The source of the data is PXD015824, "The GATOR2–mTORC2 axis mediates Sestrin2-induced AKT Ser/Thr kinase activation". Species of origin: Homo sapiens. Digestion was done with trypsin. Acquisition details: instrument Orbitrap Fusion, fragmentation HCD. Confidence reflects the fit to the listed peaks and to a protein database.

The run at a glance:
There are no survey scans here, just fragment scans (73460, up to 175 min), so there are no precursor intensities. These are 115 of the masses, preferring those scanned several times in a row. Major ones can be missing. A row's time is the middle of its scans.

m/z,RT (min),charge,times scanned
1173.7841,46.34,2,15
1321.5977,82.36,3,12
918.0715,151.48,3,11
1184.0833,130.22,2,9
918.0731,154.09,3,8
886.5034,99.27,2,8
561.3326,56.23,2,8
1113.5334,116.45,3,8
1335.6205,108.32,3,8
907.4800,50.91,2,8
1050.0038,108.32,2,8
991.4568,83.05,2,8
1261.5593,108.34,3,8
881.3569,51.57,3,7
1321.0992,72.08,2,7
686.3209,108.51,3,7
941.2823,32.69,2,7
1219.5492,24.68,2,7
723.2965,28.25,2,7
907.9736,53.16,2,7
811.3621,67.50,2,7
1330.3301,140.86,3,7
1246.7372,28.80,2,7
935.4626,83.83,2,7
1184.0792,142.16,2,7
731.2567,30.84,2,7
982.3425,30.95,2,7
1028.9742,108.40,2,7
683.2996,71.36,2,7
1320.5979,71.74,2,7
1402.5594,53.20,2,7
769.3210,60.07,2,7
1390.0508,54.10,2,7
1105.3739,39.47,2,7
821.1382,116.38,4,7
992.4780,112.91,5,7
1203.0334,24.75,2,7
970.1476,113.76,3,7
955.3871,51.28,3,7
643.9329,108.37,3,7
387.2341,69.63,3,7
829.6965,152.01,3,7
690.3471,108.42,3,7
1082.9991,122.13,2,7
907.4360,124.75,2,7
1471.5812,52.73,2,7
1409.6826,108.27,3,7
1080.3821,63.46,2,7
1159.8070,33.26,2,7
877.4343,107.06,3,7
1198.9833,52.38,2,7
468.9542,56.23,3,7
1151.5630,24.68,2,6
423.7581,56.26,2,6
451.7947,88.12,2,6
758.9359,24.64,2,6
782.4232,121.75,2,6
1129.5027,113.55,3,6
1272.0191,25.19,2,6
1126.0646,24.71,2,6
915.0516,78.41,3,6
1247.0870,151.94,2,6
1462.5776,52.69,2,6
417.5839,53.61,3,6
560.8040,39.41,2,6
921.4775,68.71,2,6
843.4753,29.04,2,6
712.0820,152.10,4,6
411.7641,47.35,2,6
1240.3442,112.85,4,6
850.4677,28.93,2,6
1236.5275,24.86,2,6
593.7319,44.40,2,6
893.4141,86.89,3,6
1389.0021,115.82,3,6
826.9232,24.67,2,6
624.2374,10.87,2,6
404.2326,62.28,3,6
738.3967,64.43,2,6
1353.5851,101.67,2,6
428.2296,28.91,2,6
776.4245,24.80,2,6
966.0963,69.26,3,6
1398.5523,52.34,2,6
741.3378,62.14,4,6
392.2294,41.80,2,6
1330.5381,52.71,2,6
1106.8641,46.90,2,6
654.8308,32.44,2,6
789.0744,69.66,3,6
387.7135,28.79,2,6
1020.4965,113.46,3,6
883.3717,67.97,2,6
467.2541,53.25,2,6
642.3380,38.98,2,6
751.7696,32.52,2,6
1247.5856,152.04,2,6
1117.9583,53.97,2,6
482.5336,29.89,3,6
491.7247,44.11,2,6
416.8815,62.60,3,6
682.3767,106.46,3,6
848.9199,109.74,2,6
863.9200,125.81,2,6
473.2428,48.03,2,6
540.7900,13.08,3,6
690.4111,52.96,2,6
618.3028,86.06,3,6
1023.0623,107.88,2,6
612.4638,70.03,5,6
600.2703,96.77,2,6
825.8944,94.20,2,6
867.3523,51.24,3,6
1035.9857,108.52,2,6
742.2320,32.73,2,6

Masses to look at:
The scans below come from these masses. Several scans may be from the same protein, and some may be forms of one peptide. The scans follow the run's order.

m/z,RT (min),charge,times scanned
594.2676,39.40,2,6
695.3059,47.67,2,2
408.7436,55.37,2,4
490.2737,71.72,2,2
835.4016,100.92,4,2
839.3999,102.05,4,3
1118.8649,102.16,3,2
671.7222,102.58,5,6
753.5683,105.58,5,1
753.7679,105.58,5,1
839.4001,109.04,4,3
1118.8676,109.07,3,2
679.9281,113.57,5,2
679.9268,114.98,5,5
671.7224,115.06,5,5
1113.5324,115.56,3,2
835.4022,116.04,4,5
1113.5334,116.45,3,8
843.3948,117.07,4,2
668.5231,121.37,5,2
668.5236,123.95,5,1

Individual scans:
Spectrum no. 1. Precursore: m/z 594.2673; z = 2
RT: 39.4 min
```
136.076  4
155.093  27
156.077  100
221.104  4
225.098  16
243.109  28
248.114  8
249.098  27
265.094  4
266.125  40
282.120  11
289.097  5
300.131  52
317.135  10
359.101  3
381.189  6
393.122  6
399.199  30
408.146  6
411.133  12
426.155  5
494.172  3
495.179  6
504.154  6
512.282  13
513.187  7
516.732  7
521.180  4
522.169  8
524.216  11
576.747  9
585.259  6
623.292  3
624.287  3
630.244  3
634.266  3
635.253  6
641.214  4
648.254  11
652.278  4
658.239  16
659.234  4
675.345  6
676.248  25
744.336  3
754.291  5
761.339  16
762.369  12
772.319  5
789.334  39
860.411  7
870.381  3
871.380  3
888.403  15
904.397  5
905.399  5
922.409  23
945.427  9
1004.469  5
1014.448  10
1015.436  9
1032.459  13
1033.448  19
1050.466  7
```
Fragment matches: 156.077 y1 | 243.109 y2 | 300.131 y3 | 399.199 y4 | 512.282 y5 | 675.345 y6 | 922.409 y8 | 1050.466 y9 | 266.125 b2 | 426.155 b3 | 513.187 b4 | 676.248 b5 | 789.334 b6 | 888.403 b7 | 945.427 b8 | 1032.459 b9 | 516.732 b9(2+) | 225.098 y2-H2O | 282.120 y3-H2O | 381.189 y4-H2O | 904.397 y8-H2O | 1033.448 y9-NH3 | 248.114 b2-H2O | 249.098 b2-NH3 | 408.146 b3-H2O | 495.179 b4-H2O | 658.239 b5-H2O | 871.380 b7-NH3 | 1014.448 b9-H2O | 1015.436 b9-NH3 | 648.254 a5 | 761.339 a6 | 860.411 a7 | 585.259 prec-H2O(2+) | 289.097 int QC(cam) | 393.122 int C(cam)SY-H2O | 411.133 int C(cam)SY | 524.216 int C(cam)SYL | 136.076 immonium Y | 905.399 y8-H2O iso1
Rank 1: HQC(cam)SYLVGSH - 0.99

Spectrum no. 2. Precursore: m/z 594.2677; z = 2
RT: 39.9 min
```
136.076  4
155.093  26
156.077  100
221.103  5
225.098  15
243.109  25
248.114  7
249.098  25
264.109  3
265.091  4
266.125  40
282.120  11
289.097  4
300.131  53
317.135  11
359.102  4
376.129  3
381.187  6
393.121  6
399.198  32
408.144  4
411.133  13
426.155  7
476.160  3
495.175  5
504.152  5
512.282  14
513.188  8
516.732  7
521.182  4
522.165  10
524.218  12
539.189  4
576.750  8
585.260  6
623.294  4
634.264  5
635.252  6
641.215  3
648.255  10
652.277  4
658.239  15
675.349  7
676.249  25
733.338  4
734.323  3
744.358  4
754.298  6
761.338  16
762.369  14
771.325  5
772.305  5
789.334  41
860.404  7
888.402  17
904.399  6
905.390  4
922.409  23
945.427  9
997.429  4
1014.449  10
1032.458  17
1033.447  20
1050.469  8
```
Same precursor as scan 1. The peaks in common include that scan's y1, y2, y3, y4, y5, y6, y8 and y9.
Fragment matches: 156.077 y1 | 243.109 y2 | 300.131 y3 | 399.198 y4 | 512.282 y5 | 675.349 y6 | 922.409 y8 | 1050.469 y9 | 266.125 b2 | 426.155 b3 | 513.188 b4 | 676.249 b5 | 789.334 b6 | 888.402 b7 | 945.427 b8 | 1032.458 b9 | 516.732 b9(2+) | 225.098 y2-H2O | 282.120 y3-H2O | 381.187 y4-H2O | 904.399 y8-H2O | 1033.447 y9-NH3 | 248.114 b2-H2O | 249.098 b2-NH3 | 408.144 b3-H2O | 495.175 b4-H2O | 658.239 b5-H2O | 771.325 b6-H2O | 772.305 b6-NH3 | 1014.449 b9-H2O | 648.255 a5 | 761.338 a6 | 860.404 a7 | 585.260 prec-H2O(2+) | 289.097 int QC(cam) | 376.129 int QC(cam)S | 393.121 int C(cam)SY-H2O | 411.133 int C(cam)SY | 524.218 int C(cam)SYL | 539.189 int QC(cam)SY | 136.076 immonium Y
Rank 1: HQC(cam)SYLVGSH - 0.99

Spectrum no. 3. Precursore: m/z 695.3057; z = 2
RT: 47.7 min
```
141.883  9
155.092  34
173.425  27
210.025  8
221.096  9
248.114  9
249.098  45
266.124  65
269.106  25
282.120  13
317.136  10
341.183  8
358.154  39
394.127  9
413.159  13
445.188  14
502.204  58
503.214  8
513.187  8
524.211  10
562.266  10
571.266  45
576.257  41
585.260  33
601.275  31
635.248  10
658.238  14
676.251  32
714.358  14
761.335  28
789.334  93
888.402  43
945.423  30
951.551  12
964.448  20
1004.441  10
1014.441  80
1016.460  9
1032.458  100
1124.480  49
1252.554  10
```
Against scan 2, the neutral mass is about 202.08 Da heavier. The peaks in common include scan 2's b2, b4, b5, b6, b7, b8 and b9. Moved by the same mass: that scan's y1 to 358.154 (y3 here), y2 to 445.188 (y4 here), y3 to 502.204 (y5 here), y4 to 601.275 (y6 here), y5 to 714.358 (y7 here).
Fragment matches: 221.096 y2 | 358.154 y3 | 445.188 y4 | 502.204 y5 | 601.275 y6 | 714.358 y7 | 964.448 y9 | 1124.480 y10 | 1252.554 y11 | 266.124 b2 | 513.187 b4 | 676.251 b5 | 789.334 b6 | 888.402 b7 | 945.423 b8 | 1032.458 b9 | 585.260 b10(2+) | 248.114 b2-H2O | 249.098 b2-NH3 | 658.238 b5-H2O | 1014.441 b9-H2O | 576.257 b10-H2O(2+) | 761.335 a6 | 269.106 int HM | 282.120 int GSH | 413.159 int GSHM
Rank 1: HQC(cam)SYLVGSHMA - 0.99

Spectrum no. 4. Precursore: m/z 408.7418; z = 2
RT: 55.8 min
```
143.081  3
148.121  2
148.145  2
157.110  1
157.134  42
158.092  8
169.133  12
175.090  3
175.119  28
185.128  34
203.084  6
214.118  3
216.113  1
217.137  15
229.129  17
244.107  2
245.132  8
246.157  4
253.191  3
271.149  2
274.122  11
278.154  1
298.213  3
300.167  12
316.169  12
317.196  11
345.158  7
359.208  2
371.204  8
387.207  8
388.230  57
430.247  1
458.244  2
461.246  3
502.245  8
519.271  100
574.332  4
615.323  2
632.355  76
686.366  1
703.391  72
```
Fragment matches: 175.119 y1 | 246.157 y2 | 317.196 y3 | 388.230 y4 | 519.271 y5 | 632.355 y6 | 703.391 y7 | 185.128 b2 | 298.213 b3 | 157.110 y1-H2O | 158.092 y1-NH3 | 229.129 y2-NH3 | 300.167 y3-NH3 | 371.204 y4-NH3 | 502.245 y5-NH3 | 615.323 y6-NH3 | 686.366 y7-NH3 | 157.134 a2 | 143.081 int AA | 175.090 int MA-CO | 203.084 int MA | 214.118 int AAA | 217.137 int IM-CO | 245.132 int IM | 274.122 int MAA | 316.169 int AIM | 345.158 int MAAA | 387.207 int AIMA
Rank 1: IAIMAAAR - 0.99

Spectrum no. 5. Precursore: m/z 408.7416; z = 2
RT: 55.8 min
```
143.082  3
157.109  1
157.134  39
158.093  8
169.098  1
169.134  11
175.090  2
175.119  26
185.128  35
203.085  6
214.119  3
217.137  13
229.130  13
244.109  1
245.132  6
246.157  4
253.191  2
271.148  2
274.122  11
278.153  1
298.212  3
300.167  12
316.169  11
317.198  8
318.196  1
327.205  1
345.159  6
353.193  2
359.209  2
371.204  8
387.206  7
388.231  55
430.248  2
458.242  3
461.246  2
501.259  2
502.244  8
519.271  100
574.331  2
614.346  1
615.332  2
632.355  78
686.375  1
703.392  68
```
The same precursor as scan 4 and at about the same time. Shared peaks include that scan's b2, b3, y1, y2, y4, y5, y6 and y7.
Fragment matches: 175.119 y1 | 246.157 y2 | 388.231 y4 | 519.271 y5 | 632.355 y6 | 703.392 y7 | 185.128 b2 | 298.212 b3 | 157.109 y1-H2O | 158.093 y1-NH3 | 229.130 y2-NH3 | 300.167 y3-NH3 | 371.204 y4-NH3 | 502.244 y5-NH3 | 615.332 y6-NH3 | 157.134 a2 | 143.082 int AA | 175.090 int MA-CO | 203.085 int MA | 214.119 int AAA | 217.137 int IM-CO | 245.132 int IM | 274.122 int MAA | 316.169 int AIM | 345.159 int MAAA | 387.206 int AIMA
Rank 1: IAIMAAAR - 0.99

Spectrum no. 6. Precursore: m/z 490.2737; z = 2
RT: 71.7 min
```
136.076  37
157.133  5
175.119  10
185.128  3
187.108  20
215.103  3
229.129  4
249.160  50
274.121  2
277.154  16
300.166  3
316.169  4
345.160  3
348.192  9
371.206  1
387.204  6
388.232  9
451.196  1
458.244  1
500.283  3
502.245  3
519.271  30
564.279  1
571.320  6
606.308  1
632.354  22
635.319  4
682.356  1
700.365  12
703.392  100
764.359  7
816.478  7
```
Compared with scan 4, this peptide measures about 163.06 Da heavier. Shared peaks include that scan's y1, y4, y5, y6 and y7. Moved by the same mass: that scan's b2 to 348.192 (b3 here).
Fragment matches: 175.119 y1 | 388.232 y4 | 519.271 y5 | 632.354 y6 | 703.392 y7 | 816.478 y8 | 277.154 b2 | 348.192 b3 | 229.129 y2-NH3 | 300.166 y3-NH3 | 371.206 y4-NH3 | 502.245 y5-NH3 | 249.160 a2 | 157.133 int IA-CO | 185.128 int IA | 274.121 int MAA | 316.169 int AIM | 345.160 int MAAA | 387.204 int AIMA | 136.076 immonium Y
Rank 1: YIAIMAAAR - 0.99

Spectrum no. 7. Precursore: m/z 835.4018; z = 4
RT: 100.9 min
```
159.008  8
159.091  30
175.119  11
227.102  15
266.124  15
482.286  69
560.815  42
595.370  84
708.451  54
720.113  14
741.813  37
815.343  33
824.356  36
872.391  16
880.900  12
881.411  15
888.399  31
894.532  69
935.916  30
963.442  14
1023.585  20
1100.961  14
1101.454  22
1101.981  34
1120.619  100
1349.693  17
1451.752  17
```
Fragment matches: 175.119 y1 | 482.286 y4 | 595.370 y5 | 708.451 y6 | 894.532 y7 | 1023.585 y8 | 1120.619 y9 | 560.815 y9(2+) | 1349.693 y12 | 266.124 b2 | 888.399 b7 | 824.356 b14(2+) | 880.900 b15(2+) | 741.813 b13-H2O(2+) | 815.343 b14-H2O(2+) | 872.391 b15-NH3(2+) | 935.916 b16-H2O(2+) | 1100.961 b20-H2O(2+) | 1101.454 b20-NH3(2+) | 227.102 int PE | 159.091 immonium W
Rank 1: HQC(cam)SYLVGSHMAEFLQTGGDPEWLLGLHR - 0.90

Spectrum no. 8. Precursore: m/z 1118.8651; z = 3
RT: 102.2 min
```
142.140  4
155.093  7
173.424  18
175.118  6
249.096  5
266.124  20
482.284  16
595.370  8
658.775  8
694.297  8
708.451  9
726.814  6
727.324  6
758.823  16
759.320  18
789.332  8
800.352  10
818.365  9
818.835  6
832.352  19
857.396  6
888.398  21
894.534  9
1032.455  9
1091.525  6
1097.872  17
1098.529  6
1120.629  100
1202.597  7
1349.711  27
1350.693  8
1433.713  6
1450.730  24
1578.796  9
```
Relative to scan 7, the neutral mass is about 16.00 Da heavier. Recurring here: that scan's b7, y1, y4, y5, y6, y7, y9 and y12. Moved by the same mass, divided by the ion's charge: scan 7's b14(2+) to 832.352.
Fragment matches: 175.118 y1 | 482.284 y4 | 595.370 y5 | 708.451 y6 | 894.534 y7 | 1120.629 y9 | 1349.711 y12 | 1450.730 y13 | 1578.796 y14 | 266.124 b2 | 789.332 b6 | 888.398 b7 | 1032.455 b9 | 658.775 b11(2+) | 694.297 b12(2+) | 758.823 b13(2+) | 832.352 b14(2+) | 1433.713 y13-NH3 | 249.096 b2-NH3 | 759.320 b13(2+) iso1
Rank 1: HQC(cam)SYLVGSHM(ox)AEFLQTGGDPEWLLGLHR - 0.98

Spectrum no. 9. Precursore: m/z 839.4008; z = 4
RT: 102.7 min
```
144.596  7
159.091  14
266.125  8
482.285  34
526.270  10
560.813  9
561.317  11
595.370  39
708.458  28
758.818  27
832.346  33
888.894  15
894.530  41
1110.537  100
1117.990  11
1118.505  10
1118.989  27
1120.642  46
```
Same neutral mass as scan 8, at another charge. The peaks in common include that scan's b2, b13(2+), b14(2+), y4, y5, y6, y7 and y9.
Fragment matches: 482.285 y4 | 595.370 y5 | 708.458 y6 | 894.530 y7 | 1120.642 y9 | 560.813 y9(2+) | 266.125 b2 | 758.818 b13(2+) | 832.346 b14(2+) | 888.894 b15(2+) | 1117.990 b20(2+) | 159.091 immonium W | 561.317 y9(2+) iso1
Rank 1: HQC(cam)SYLVGSHM(ox)AEFLQTGGDPEWLLGLHR - 0.90

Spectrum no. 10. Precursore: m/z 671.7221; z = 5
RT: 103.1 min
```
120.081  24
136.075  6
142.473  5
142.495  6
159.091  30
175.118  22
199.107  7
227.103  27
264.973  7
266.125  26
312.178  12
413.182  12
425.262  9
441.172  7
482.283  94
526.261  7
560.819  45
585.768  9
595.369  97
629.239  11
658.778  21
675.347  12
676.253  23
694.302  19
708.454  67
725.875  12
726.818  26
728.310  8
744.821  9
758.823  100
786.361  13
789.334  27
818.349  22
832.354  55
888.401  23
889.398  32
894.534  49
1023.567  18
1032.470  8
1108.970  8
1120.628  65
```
The same neutral mass as scan 9, at another charge and at about the same time. Shared peaks include that scan's b13(2+), b14(2+), y4, y5, y6, y7, y9 and y9(2+).
Fragment matches: 175.118 y1 | 312.178 y2 | 425.262 y3 | 482.283 y4 | 595.369 y5 | 708.454 y6 | 894.534 y7 | 1023.567 y8 | 1120.628 y9 | 560.819 y9(2+) | 675.347 y12(2+) | 725.875 y13(2+) | 266.125 b2 | 676.253 b5 | 789.334 b6 | 888.401 b7 | 1032.470 b9 | 658.778 b11(2+) | 694.302 b12(2+) | 758.823 b13(2+) | 832.354 b14(2+) | 1108.970 b20-H2O(2+) | 199.107 int PE-CO | 227.103 int PE | 413.182 int PEW | 120.081 immonium F | 136.075 immonium Y | 159.091 immonium W
Rank 1: HQC(cam)SYLVGSHM(ox)AEFLQTGGDPEWLLGLHR - 0.99

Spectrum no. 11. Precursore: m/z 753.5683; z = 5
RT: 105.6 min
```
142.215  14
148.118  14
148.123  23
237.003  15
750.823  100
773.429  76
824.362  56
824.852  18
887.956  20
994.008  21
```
Fragment matches: 773.429 y13(2+) | 887.956 y16(2+) | 750.823 b13(2+) | 824.362 b14(2+) | 994.008 y18-NH3(2+)
Rank 1: HQC(cam)SYLVGSHMAEFLQTGGDPEWLLGLHRAPEK - 0.60; or none of these - 0.40

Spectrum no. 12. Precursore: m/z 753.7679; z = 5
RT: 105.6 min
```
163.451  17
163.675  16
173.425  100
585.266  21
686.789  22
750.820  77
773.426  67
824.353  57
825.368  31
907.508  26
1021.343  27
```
Fragment matches: 907.508 y8 | 773.426 y13(2+) | 585.266 b10(2+) | 750.820 b13(2+) | 824.353 b14(2+)
Rank 1: HQC(cam)SYLVGSHMAEFLQTGGDPEWLLGLHRAPEK via the M+1 peak - 0.60; or none of these - 0.40

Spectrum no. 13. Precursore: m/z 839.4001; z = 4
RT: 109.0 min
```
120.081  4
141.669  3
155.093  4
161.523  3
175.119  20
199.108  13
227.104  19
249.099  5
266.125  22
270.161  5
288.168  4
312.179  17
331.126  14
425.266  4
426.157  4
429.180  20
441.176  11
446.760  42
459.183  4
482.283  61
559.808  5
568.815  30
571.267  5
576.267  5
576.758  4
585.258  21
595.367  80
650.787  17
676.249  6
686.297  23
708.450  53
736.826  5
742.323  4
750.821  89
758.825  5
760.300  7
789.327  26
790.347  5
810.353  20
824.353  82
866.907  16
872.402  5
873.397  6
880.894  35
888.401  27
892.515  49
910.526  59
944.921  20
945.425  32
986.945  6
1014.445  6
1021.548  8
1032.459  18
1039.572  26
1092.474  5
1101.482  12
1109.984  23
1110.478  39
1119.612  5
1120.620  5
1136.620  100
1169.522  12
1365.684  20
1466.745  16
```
The same neutral mass as scan 8, at another charge, but 7 min later. A modification may sit on another residue here, which would move the fragments between the two sites. Shared peaks include that scan's b2, b6, b7, b9, y1, y4, y5 and y6.
Fragment matches: 175.119 y1 | 312.179 y2 | 425.266 y3 | 482.283 y4 | 595.367 y5 | 708.450 y6 | 910.526 y7 | 1039.572 y8 | 1136.620 y9 | 568.815 y9(2+) | 1365.684 y12 | 1466.745 y13 | 266.125 b2 | 426.157 b3 | 676.249 b5 | 789.327 b6 | 888.401 b7 | 945.425 b8 | 1032.459 b9 | 1169.522 b10 | 585.258 b10(2+) | 650.787 b11(2+) | 686.297 b12(2+) | 750.821 b13(2+) | 824.353 b14(2+) | 880.894 b15(2+) | 944.921 b16(2+) | 1109.984 b20(2+) | 1021.548 y8-H2O | 1119.612 y9-NH3 | 559.808 y9-H2O(2+) | 249.099 b2-NH3 | 1014.445 b9-H2O | 576.267 b10-H2O(2+) | 576.758 b10-NH3(2+) | 986.945 b17-NH3(2+) | 1101.482 b20-NH3(2+) | 199.108 int PE-CO | 227.104 int PE | 331.126 int TGGD | 429.180 int PEW(ox) | 120.081 immonium F | 1110.478 b20(2+) iso1 | 1120.620 y9-NH3 iso1
Rank 1: HQC(cam)SYLVGSHMAEFLQTGGDPEW(ox)LLGLHR - 0.99

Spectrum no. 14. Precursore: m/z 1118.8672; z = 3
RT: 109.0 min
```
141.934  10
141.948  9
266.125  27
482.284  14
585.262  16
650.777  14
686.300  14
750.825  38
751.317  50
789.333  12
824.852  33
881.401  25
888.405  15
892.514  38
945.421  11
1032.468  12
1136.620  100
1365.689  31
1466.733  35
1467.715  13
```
The same neutral mass as scan 10, in a different charge state, but 6 min later. A modification may sit on another residue here, which would move the fragments between the two sites. Recurring here: scan 10's b2, b6, b7, b9 and y4.
Fragment matches: 482.284 y4 | 1136.620 y9 | 1365.689 y12 | 1466.733 y13 | 266.125 b2 | 789.333 b6 | 888.405 b7 | 945.421 b8 | 1032.468 b9 | 585.262 b10(2+) | 650.777 b11(2+) | 686.300 b12(2+) | 750.825 b13(2+)
Rank 1: HQC(cam)SYLVGSHMAEFLQTGGDPEW(ox)LLGLHR - 0.75; or HQC(cam)SYLVGSHMAEFLQTGGDP(ox)EWLLGLHR - 0.15

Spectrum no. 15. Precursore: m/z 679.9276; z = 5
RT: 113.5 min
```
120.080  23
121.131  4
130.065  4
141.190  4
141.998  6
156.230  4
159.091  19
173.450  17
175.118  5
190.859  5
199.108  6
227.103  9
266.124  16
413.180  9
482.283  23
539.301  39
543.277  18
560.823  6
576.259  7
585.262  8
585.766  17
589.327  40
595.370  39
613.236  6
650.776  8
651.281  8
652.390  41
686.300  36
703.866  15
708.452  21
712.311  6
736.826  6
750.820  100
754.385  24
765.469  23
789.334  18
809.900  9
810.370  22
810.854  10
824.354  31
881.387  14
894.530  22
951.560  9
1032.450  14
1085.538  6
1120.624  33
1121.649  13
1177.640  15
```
Compared with scan 7, the neutral mass is about 57.02 Da heavier. Shared peaks include scan 7's b2, b14(2+) and y1. Shifted by that mass: scan 7's y4 to 539.301, y5 to 652.390, y6 to 765.469, y7 to 951.560, y9 to 1177.640.
Fragment matches: 175.118 y1 | 482.283 y3 | 539.301 y4 | 652.390 y5 | 765.469 y6 | 951.560 y7 | 1177.640 y9 | 589.327 y9(2+) | 703.866 y12(2+) | 754.385 y13(2+) | 266.124 b2 | 789.334 b6 | 1032.450 b9 | 585.262 b10(2+) | 650.776 b11(2+) | 686.300 b12(2+) | 750.820 b13(2+) | 824.354 b14(2+) | 809.900 y14-NH3(2+) | 576.259 b10-H2O(2+) | 199.108 int PE-CO | 227.103 int PE | 413.180 int PEW | 120.080 immonium F | 159.091 immonium W | 651.281 b11(2+) iso1
Rank 1: HQC(cam)SYLVGSHMAEFLQTGGDPEWLLGLH(cam)R - 0.65; or HQC(cam)SYLVGSHMAEFLQTGGDPE(cam)WLLGLHR - 0.05; or none of these - 0.30

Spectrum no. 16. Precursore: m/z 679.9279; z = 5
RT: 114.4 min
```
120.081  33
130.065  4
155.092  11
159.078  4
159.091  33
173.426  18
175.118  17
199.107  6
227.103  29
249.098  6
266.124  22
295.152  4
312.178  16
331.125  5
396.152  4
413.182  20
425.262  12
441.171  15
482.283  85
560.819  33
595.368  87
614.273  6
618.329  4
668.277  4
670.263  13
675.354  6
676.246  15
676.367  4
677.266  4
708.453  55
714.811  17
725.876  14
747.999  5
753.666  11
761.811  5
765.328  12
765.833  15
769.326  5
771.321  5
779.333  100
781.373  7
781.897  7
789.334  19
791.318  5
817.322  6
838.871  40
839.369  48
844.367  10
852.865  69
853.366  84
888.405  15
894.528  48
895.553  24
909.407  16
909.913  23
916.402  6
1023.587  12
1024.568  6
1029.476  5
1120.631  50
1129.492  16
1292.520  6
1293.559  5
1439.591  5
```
Relative to scan 7, the neutral mass is about 57.03 Da heavier. The peaks in common include that scan's b7, y1, y4, y5, y6, y7, y9 and y9(2+). Moved by the same mass, divided by the ion's charge: scan 7's b14(2+) to 852.865, b15(2+) to 909.407.
Fragment matches: 175.118 y1 | 312.178 y2 | 425.262 y3 | 482.283 y4 | 595.368 y5 | 708.453 y6 | 894.528 y7 | 1120.631 y9 | 560.819 y9(2+) | 618.329 y10(2+) | 675.354 y12(2+) | 725.876 y13(2+) | 266.124 b2 | 676.246 b5 | 789.334 b6 | 888.405 b7 | 714.811 b12(2+) | 779.333 b13(2+) | 852.865 b14(2+) | 909.407 b15(2+) | 295.152 y2-NH3 | 249.098 b2-NH3 | 771.321 b6-H2O | 1129.492 b20-H2O(2+) | 159.078 int TG | 199.107 int PE-CO | 227.103 int PE | 331.125 int TGGD | 413.182 int PEW | 120.081 immonium F | 159.091 immonium W | 853.366 b14(2+) iso1 | 909.913 b15(2+) iso1
Rank 1: HQC(cam)SYLVGSH(cam)MAEFLQTGGDPEWLLGLHR - 0.70; or none of these - 0.30

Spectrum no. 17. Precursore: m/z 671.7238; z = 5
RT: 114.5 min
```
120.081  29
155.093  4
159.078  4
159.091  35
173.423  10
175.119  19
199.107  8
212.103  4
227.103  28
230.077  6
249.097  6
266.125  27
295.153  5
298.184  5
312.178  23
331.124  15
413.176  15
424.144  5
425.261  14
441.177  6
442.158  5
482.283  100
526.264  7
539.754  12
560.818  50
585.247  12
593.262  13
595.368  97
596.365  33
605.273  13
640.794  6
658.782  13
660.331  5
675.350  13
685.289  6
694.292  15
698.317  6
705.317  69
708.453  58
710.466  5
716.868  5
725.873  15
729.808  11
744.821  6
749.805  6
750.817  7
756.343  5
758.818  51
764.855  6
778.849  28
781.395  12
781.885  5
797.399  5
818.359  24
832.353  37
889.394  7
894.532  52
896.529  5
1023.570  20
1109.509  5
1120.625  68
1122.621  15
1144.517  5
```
The same precursor as scan 10, but 11 min later. Shared peaks include that scan's y5, y6, y7, y8, y9, y9(2+), y12(2+) and y13(2+).
Fragment matches: 175.119 y1 | 312.178 y2 | 425.261 y3 | 482.283 y4 | 595.368 y5 | 298.184 y5(2+) | 708.453 y6 | 894.532 y7 | 1023.570 y8 | 1120.625 y9 | 560.818 y9(2+) | 675.350 y12(2+) | 725.873 y13(2+) | 266.125 b2 | 658.782 b11(2+) | 694.292 b12(2+) | 758.818 b13(2+) | 832.353 b14(2+) | 295.153 y2-NH3 | 716.868 y13-H2O(2+) | 781.395 y14-NH3(2+) | 249.097 b2-NH3 | 685.289 b12-H2O(2+) | 749.805 b13-H2O(2+) | 159.078 int TG | 199.107 int PE-CO | 227.103 int PE | 230.077 int GGD | 331.124 int TGGD | 526.264 int PEWL | 120.081 immonium F | 159.091 immonium W
Rank 1: HQC(cam)SYLVGSHM(ox)AEFLQTGGDPEWLLGLHR - 0.95

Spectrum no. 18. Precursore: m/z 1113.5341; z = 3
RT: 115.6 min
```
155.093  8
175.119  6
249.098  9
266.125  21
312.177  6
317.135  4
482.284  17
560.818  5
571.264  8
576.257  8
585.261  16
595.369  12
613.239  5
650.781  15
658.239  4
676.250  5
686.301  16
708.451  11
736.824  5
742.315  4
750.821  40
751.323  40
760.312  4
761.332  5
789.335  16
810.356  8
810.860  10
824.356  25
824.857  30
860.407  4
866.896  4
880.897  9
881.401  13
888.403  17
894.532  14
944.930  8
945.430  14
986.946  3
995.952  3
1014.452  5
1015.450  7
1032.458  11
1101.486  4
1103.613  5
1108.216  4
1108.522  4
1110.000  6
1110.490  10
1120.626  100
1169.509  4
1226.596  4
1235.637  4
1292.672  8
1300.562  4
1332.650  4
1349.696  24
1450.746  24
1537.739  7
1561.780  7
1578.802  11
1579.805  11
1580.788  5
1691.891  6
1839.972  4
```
The same neutral mass as scan 7, in a different charge state, but 15 min later. Recurring here: that scan's y1, y4, y5, y6, y7, y9, y9(2+) and y12.
Fragment matches: 175.119 y1 | 312.177 y2 | 482.284 y4 | 595.369 y5 | 708.451 y6 | 894.532 y7 | 1120.626 y9 | 560.818 y9(2+) | 1292.672 y11 | 1349.696 y12 | 1450.746 y13 | 1578.802 y14 | 1691.891 y15 | 266.125 b2 | 676.250 b5 | 789.335 b6 | 888.403 b7 | 945.430 b8 | 1032.458 b9 | 1169.509 b10 | 585.261 b10(2+) | 1300.562 b11 | 650.781 b11(2+) | 686.301 b12(2+) | 750.821 b13(2+) | 824.356 b14(2+) | 880.897 b15(2+) | 944.930 b16(2+) | 1561.780 y14-NH3 | 249.098 b2-NH3 | 658.239 b5-H2O | 1014.452 b9-H2O | 576.257 b10-H2O(2+) | 742.315 b13-NH3(2+) | 986.946 b17-NH3(2+) | 860.407 a7 | 751.323 b13(2+) iso1 | 824.857 b14(2+) iso1 | 881.401 b15(2+) iso1 | 1015.450 b9-H2O iso1 | 1579.805 y14 iso1
Rank 1: HQC(cam)SYLVGSHMAEFLQTGGDPEWLLGLHR - 0.99

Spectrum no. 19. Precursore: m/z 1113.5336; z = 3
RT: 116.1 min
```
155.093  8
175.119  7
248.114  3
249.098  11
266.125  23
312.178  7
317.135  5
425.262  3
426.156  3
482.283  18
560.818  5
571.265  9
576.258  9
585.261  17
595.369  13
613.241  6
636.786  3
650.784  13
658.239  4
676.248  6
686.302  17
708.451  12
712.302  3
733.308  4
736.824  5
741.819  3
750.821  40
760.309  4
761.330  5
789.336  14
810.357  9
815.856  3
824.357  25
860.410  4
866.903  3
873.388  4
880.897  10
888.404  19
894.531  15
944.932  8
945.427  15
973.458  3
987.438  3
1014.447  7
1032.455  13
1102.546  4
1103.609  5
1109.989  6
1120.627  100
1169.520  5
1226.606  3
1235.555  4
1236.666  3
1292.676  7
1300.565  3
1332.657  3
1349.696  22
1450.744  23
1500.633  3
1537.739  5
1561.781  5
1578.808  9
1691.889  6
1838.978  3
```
Same neutral mass as scan 7, in a different charge state, but 15 min later. Shared peaks include that scan's y1, y4, y5, y6, y7, y9, y9(2+) and y12.
Fragment matches: 175.119 y1 | 312.178 y2 | 425.262 y3 | 482.283 y4 | 595.369 y5 | 708.451 y6 | 894.531 y7 | 1120.627 y9 | 560.818 y9(2+) | 1292.676 y11 | 1349.696 y12 | 1450.744 y13 | 1578.808 y14 | 1691.889 y15 | 266.125 b2 | 426.156 b3 | 676.248 b5 | 789.336 b6 | 888.404 b7 | 945.427 b8 | 1032.455 b9 | 1169.520 b10 | 585.261 b10(2+) | 1300.565 b11 | 650.784 b11(2+) | 686.302 b12(2+) | 1500.633 b13 | 750.821 b13(2+) | 824.357 b14(2+) | 880.897 b15(2+) | 944.932 b16(2+) | 1109.989 b20(2+) | 1103.609 y9-NH3 | 1561.781 y14-NH3 | 248.114 b2-H2O | 249.098 b2-NH3 | 658.239 b5-H2O | 1014.447 b9-H2O | 576.258 b10-H2O(2+) | 741.819 b13-H2O(2+) | 860.410 a7
Rank 1: HQC(cam)SYLVGSHMAEFLQTGGDPEWLLGLHR - 0.99

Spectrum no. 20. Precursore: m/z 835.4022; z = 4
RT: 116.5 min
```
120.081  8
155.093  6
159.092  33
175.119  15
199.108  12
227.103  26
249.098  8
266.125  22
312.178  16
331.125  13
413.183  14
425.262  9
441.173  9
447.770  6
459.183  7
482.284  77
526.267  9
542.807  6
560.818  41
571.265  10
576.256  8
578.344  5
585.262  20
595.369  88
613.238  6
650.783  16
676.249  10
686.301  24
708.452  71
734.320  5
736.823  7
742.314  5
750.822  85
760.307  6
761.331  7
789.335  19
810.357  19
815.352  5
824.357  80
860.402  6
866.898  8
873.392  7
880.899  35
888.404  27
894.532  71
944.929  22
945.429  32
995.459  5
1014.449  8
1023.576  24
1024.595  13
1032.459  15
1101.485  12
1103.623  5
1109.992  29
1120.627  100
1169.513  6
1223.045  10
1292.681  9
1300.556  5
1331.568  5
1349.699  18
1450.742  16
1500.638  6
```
Same neutral mass as scan 19, in a different charge state and at about the same time. The peaks in common include scan 19's y5, y6, y7, y9, y9(2+), y11, y12 and y13.
Fragment matches: 175.119 y1 | 312.178 y2 | 425.262 y3 | 482.284 y4 | 595.369 y5 | 708.452 y6 | 894.532 y7 | 447.770 y7(2+) | 1023.576 y8 | 1120.627 y9 | 560.818 y9(2+) | 1292.681 y11 | 1349.699 y12 | 1450.742 y13 | 266.125 b2 | 676.249 b5 | 789.335 b6 | 888.404 b7 | 945.429 b8 | 1032.459 b9 | 1169.513 b10 | 585.262 b10(2+) | 1300.556 b11 | 650.783 b11(2+) | 686.301 b12(2+) | 1500.638 b13 | 750.822 b13(2+) | 824.357 b14(2+) | 880.899 b15(2+) | 944.929 b16(2+) | 995.459 b17(2+) | 1109.992 b20(2+) | 1223.045 b22(2+) | 578.344 y5-NH3 | 249.098 b2-NH3 | 1014.449 b9-H2O | 576.256 b10-H2O(2+) | 742.314 b13-NH3(2+) | 815.352 b14-H2O(2+) | 199.108 int PE-CO | 227.103 int PE | 331.125 int TGGD | 413.183 int PEW | 526.267 int PEWL | 120.081 immonium F | 159.092 immonium W
Rank 1: HQC(cam)SYLVGSHMAEFLQTGGDPEWLLGLHR - 0.99

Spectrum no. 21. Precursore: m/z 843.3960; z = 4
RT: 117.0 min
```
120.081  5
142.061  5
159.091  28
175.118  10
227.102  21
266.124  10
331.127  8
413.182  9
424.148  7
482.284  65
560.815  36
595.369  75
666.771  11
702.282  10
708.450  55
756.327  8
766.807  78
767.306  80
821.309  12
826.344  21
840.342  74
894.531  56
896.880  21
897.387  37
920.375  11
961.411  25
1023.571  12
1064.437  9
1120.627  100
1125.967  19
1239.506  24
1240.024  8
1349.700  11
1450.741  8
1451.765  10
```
Fragment matches: 175.118 y1 | 482.284 y4 | 595.369 y5 | 708.450 y6 | 894.531 y7 | 1023.571 y8 | 1120.627 y9 | 560.815 y9(2+) | 1349.700 y12 | 1450.741 y13 | 266.124 b2 | 666.771 b11(2+) | 702.282 b12(2+) | 766.807 b13(2+) | 840.342 b14(2+) | 896.880 b15(2+) | 1125.967 b20(2+) | 826.344 b22(3+) | 227.102 int PE | 331.127 int TGGD | 413.182 int PEW | 120.081 immonium F | 159.091 immonium W | 767.306 b13(2+) iso1 | 897.387 b15(2+) iso1
Rank 1: HQC(cam)SYLVGSH(ox)M(ox)AEFLQTGGDPEWLLGLHR - 0.40; or H(ox)QC(cam)SYLVGSHM(ox)AEFLQTGGDPEWLLGLHR - 0.15; or none of these - 0.45

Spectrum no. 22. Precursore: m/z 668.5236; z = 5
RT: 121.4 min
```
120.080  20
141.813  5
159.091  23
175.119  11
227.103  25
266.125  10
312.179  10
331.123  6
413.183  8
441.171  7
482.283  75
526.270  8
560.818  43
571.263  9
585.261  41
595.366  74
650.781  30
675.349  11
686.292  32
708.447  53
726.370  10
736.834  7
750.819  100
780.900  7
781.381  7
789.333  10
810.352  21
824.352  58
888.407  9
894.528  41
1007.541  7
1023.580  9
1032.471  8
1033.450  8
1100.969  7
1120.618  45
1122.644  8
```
Same neutral mass as scan 18, at another charge, but 6 min later. Recurring here: that scan's y1, y2, y4, y5, y6, y7, y9 and y9(2+).
Fragment matches: 175.119 y1 | 312.179 y2 | 482.283 y4 | 595.366 y5 | 708.447 y6 | 894.528 y7 | 1023.580 y8 | 1120.618 y9 | 560.818 y9(2+) | 675.349 y12(2+) | 266.125 b2 | 789.333 b6 | 888.407 b7 | 585.261 b10(2+) | 650.781 b11(2+) | 686.292 b12(2+) | 750.819 b13(2+) | 824.352 b14(2+) | 780.900 y14-H2O(2+) | 781.381 y14-NH3(2+) | 1100.969 b20-H2O(2+) | 227.103 int PE | 331.123 int TGGD | 413.183 int PEW | 120.080 immonium F | 159.091 immonium W
Rank 1: HQC(cam)SYLVGSHMAEFLQTGGDPEWLLGLHR - 0.99

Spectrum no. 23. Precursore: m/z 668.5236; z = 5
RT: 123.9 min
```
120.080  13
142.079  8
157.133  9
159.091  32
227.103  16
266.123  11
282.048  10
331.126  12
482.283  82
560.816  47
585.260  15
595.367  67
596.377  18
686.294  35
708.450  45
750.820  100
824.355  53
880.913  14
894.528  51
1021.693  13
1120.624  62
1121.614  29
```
Same precursor as scan 22, but 3 min later. Shared peaks include scan 22's b13(2+), b14(2+), y4, y5, y6, y7, y9 and y9(2+).
Fragment matches: 482.283 y4 | 595.367 y5 | 708.450 y6 | 894.528 y7 | 1120.624 y9 | 560.816 y9(2+) | 266.123 b2 | 585.260 b10(2+) | 686.294 b12(2+) | 750.820 b13(2+) | 824.355 b14(2+) | 227.103 int PE | 331.126 int TGGD | 120.080 immonium F | 159.091 immonium W
Rank 1: HQC(cam)SYLVGSHMAEFLQTGGDPEWLLGLHR - 0.90

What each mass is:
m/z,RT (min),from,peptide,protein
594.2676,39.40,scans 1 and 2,HQC(cam)SYLVGSH,SESN2
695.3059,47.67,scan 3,HQC(cam)SYLVGSHMA,SESN2
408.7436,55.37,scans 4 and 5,IAIMAAAR,SESN2 (or a close relative)
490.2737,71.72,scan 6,YIAIMAAAR,SESN2 (or a close relative)
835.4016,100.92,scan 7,HQC(cam)SYLVGSHMAEFLQTGGDPEWLLGLHR,SESN2
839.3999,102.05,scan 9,HQC(cam)SYLVGSHM(ox)AEFLQTGGDPEWLLGLHR,SESN2
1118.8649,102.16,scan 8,HQC(cam)SYLVGSHM(ox)AEFLQTGGDPEWLLGLHR,SESN2
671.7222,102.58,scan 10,HQC(cam)SYLVGSHM(ox)AEFLQTGGDPEWLLGLHR,SESN2
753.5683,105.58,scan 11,HQC(cam)SYLVGSHMAEFLQTGGDPEWLLGLHRAPEK (uncertain),"SESN2, if the peptide is right"
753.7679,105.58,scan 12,HQC(cam)SYLVGSHMAEFLQTGGDPEWLLGLHRAPEK via the M+1 peak (uncertain),"SESN2, if the peptide is right"
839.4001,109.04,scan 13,HQC(cam)SYLVGSHMAEFLQTGGDPEW(ox)LLGLHR,SESN2
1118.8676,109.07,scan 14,HQC(cam)SYLVGSHMAEFLQTGGDPEW(ox)LLGLHR (site uncertain),SESN2
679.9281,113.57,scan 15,HQC(cam)SYLVGSHMAEFLQTGGDPEWLLGLH(cam)R (uncertain),"SESN2, if the peptide is right"
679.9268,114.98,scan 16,HQC(cam)SYLVGSH(cam)MAEFLQTGGDPEWLLGLHR (uncertain),"SESN2, if the peptide is right"
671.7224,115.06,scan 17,HQC(cam)SYLVGSHM(ox)AEFLQTGGDPEWLLGLHR,SESN2
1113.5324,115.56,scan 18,HQC(cam)SYLVGSHMAEFLQTGGDPEWLLGLHR,SESN2
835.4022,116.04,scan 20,HQC(cam)SYLVGSHMAEFLQTGGDPEWLLGLHR,SESN2
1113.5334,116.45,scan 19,HQC(cam)SYLVGSHMAEFLQTGGDPEWLLGLHR,SESN2
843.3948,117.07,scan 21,HQC(cam)SYLVGSH(ox)M(ox)AEFLQTGGDPEWLLGLHR (only a guess),"SESN2, if the peptide is right"
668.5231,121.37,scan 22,HQC(cam)SYLVGSHMAEFLQTGGDPEWLLGLHR,SESN2
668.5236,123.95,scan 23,HQC(cam)SYLVGSHMAEFLQTGGDPEWLLGLHR,SESN2

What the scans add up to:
- Scans 1, 2, 3, 4, 5, 6, 7, 8, 9, 10, 13, 14, 17, 18, 19, 20, 22 and 23: 5 peptides of Sestrin-2 (SESN2, P58004). These scans cover residues 114-151 of its 480 residues. 2 of the peptides could also come from a close relative. Scans 11, 12, 15, 16 and 21 may belong here too.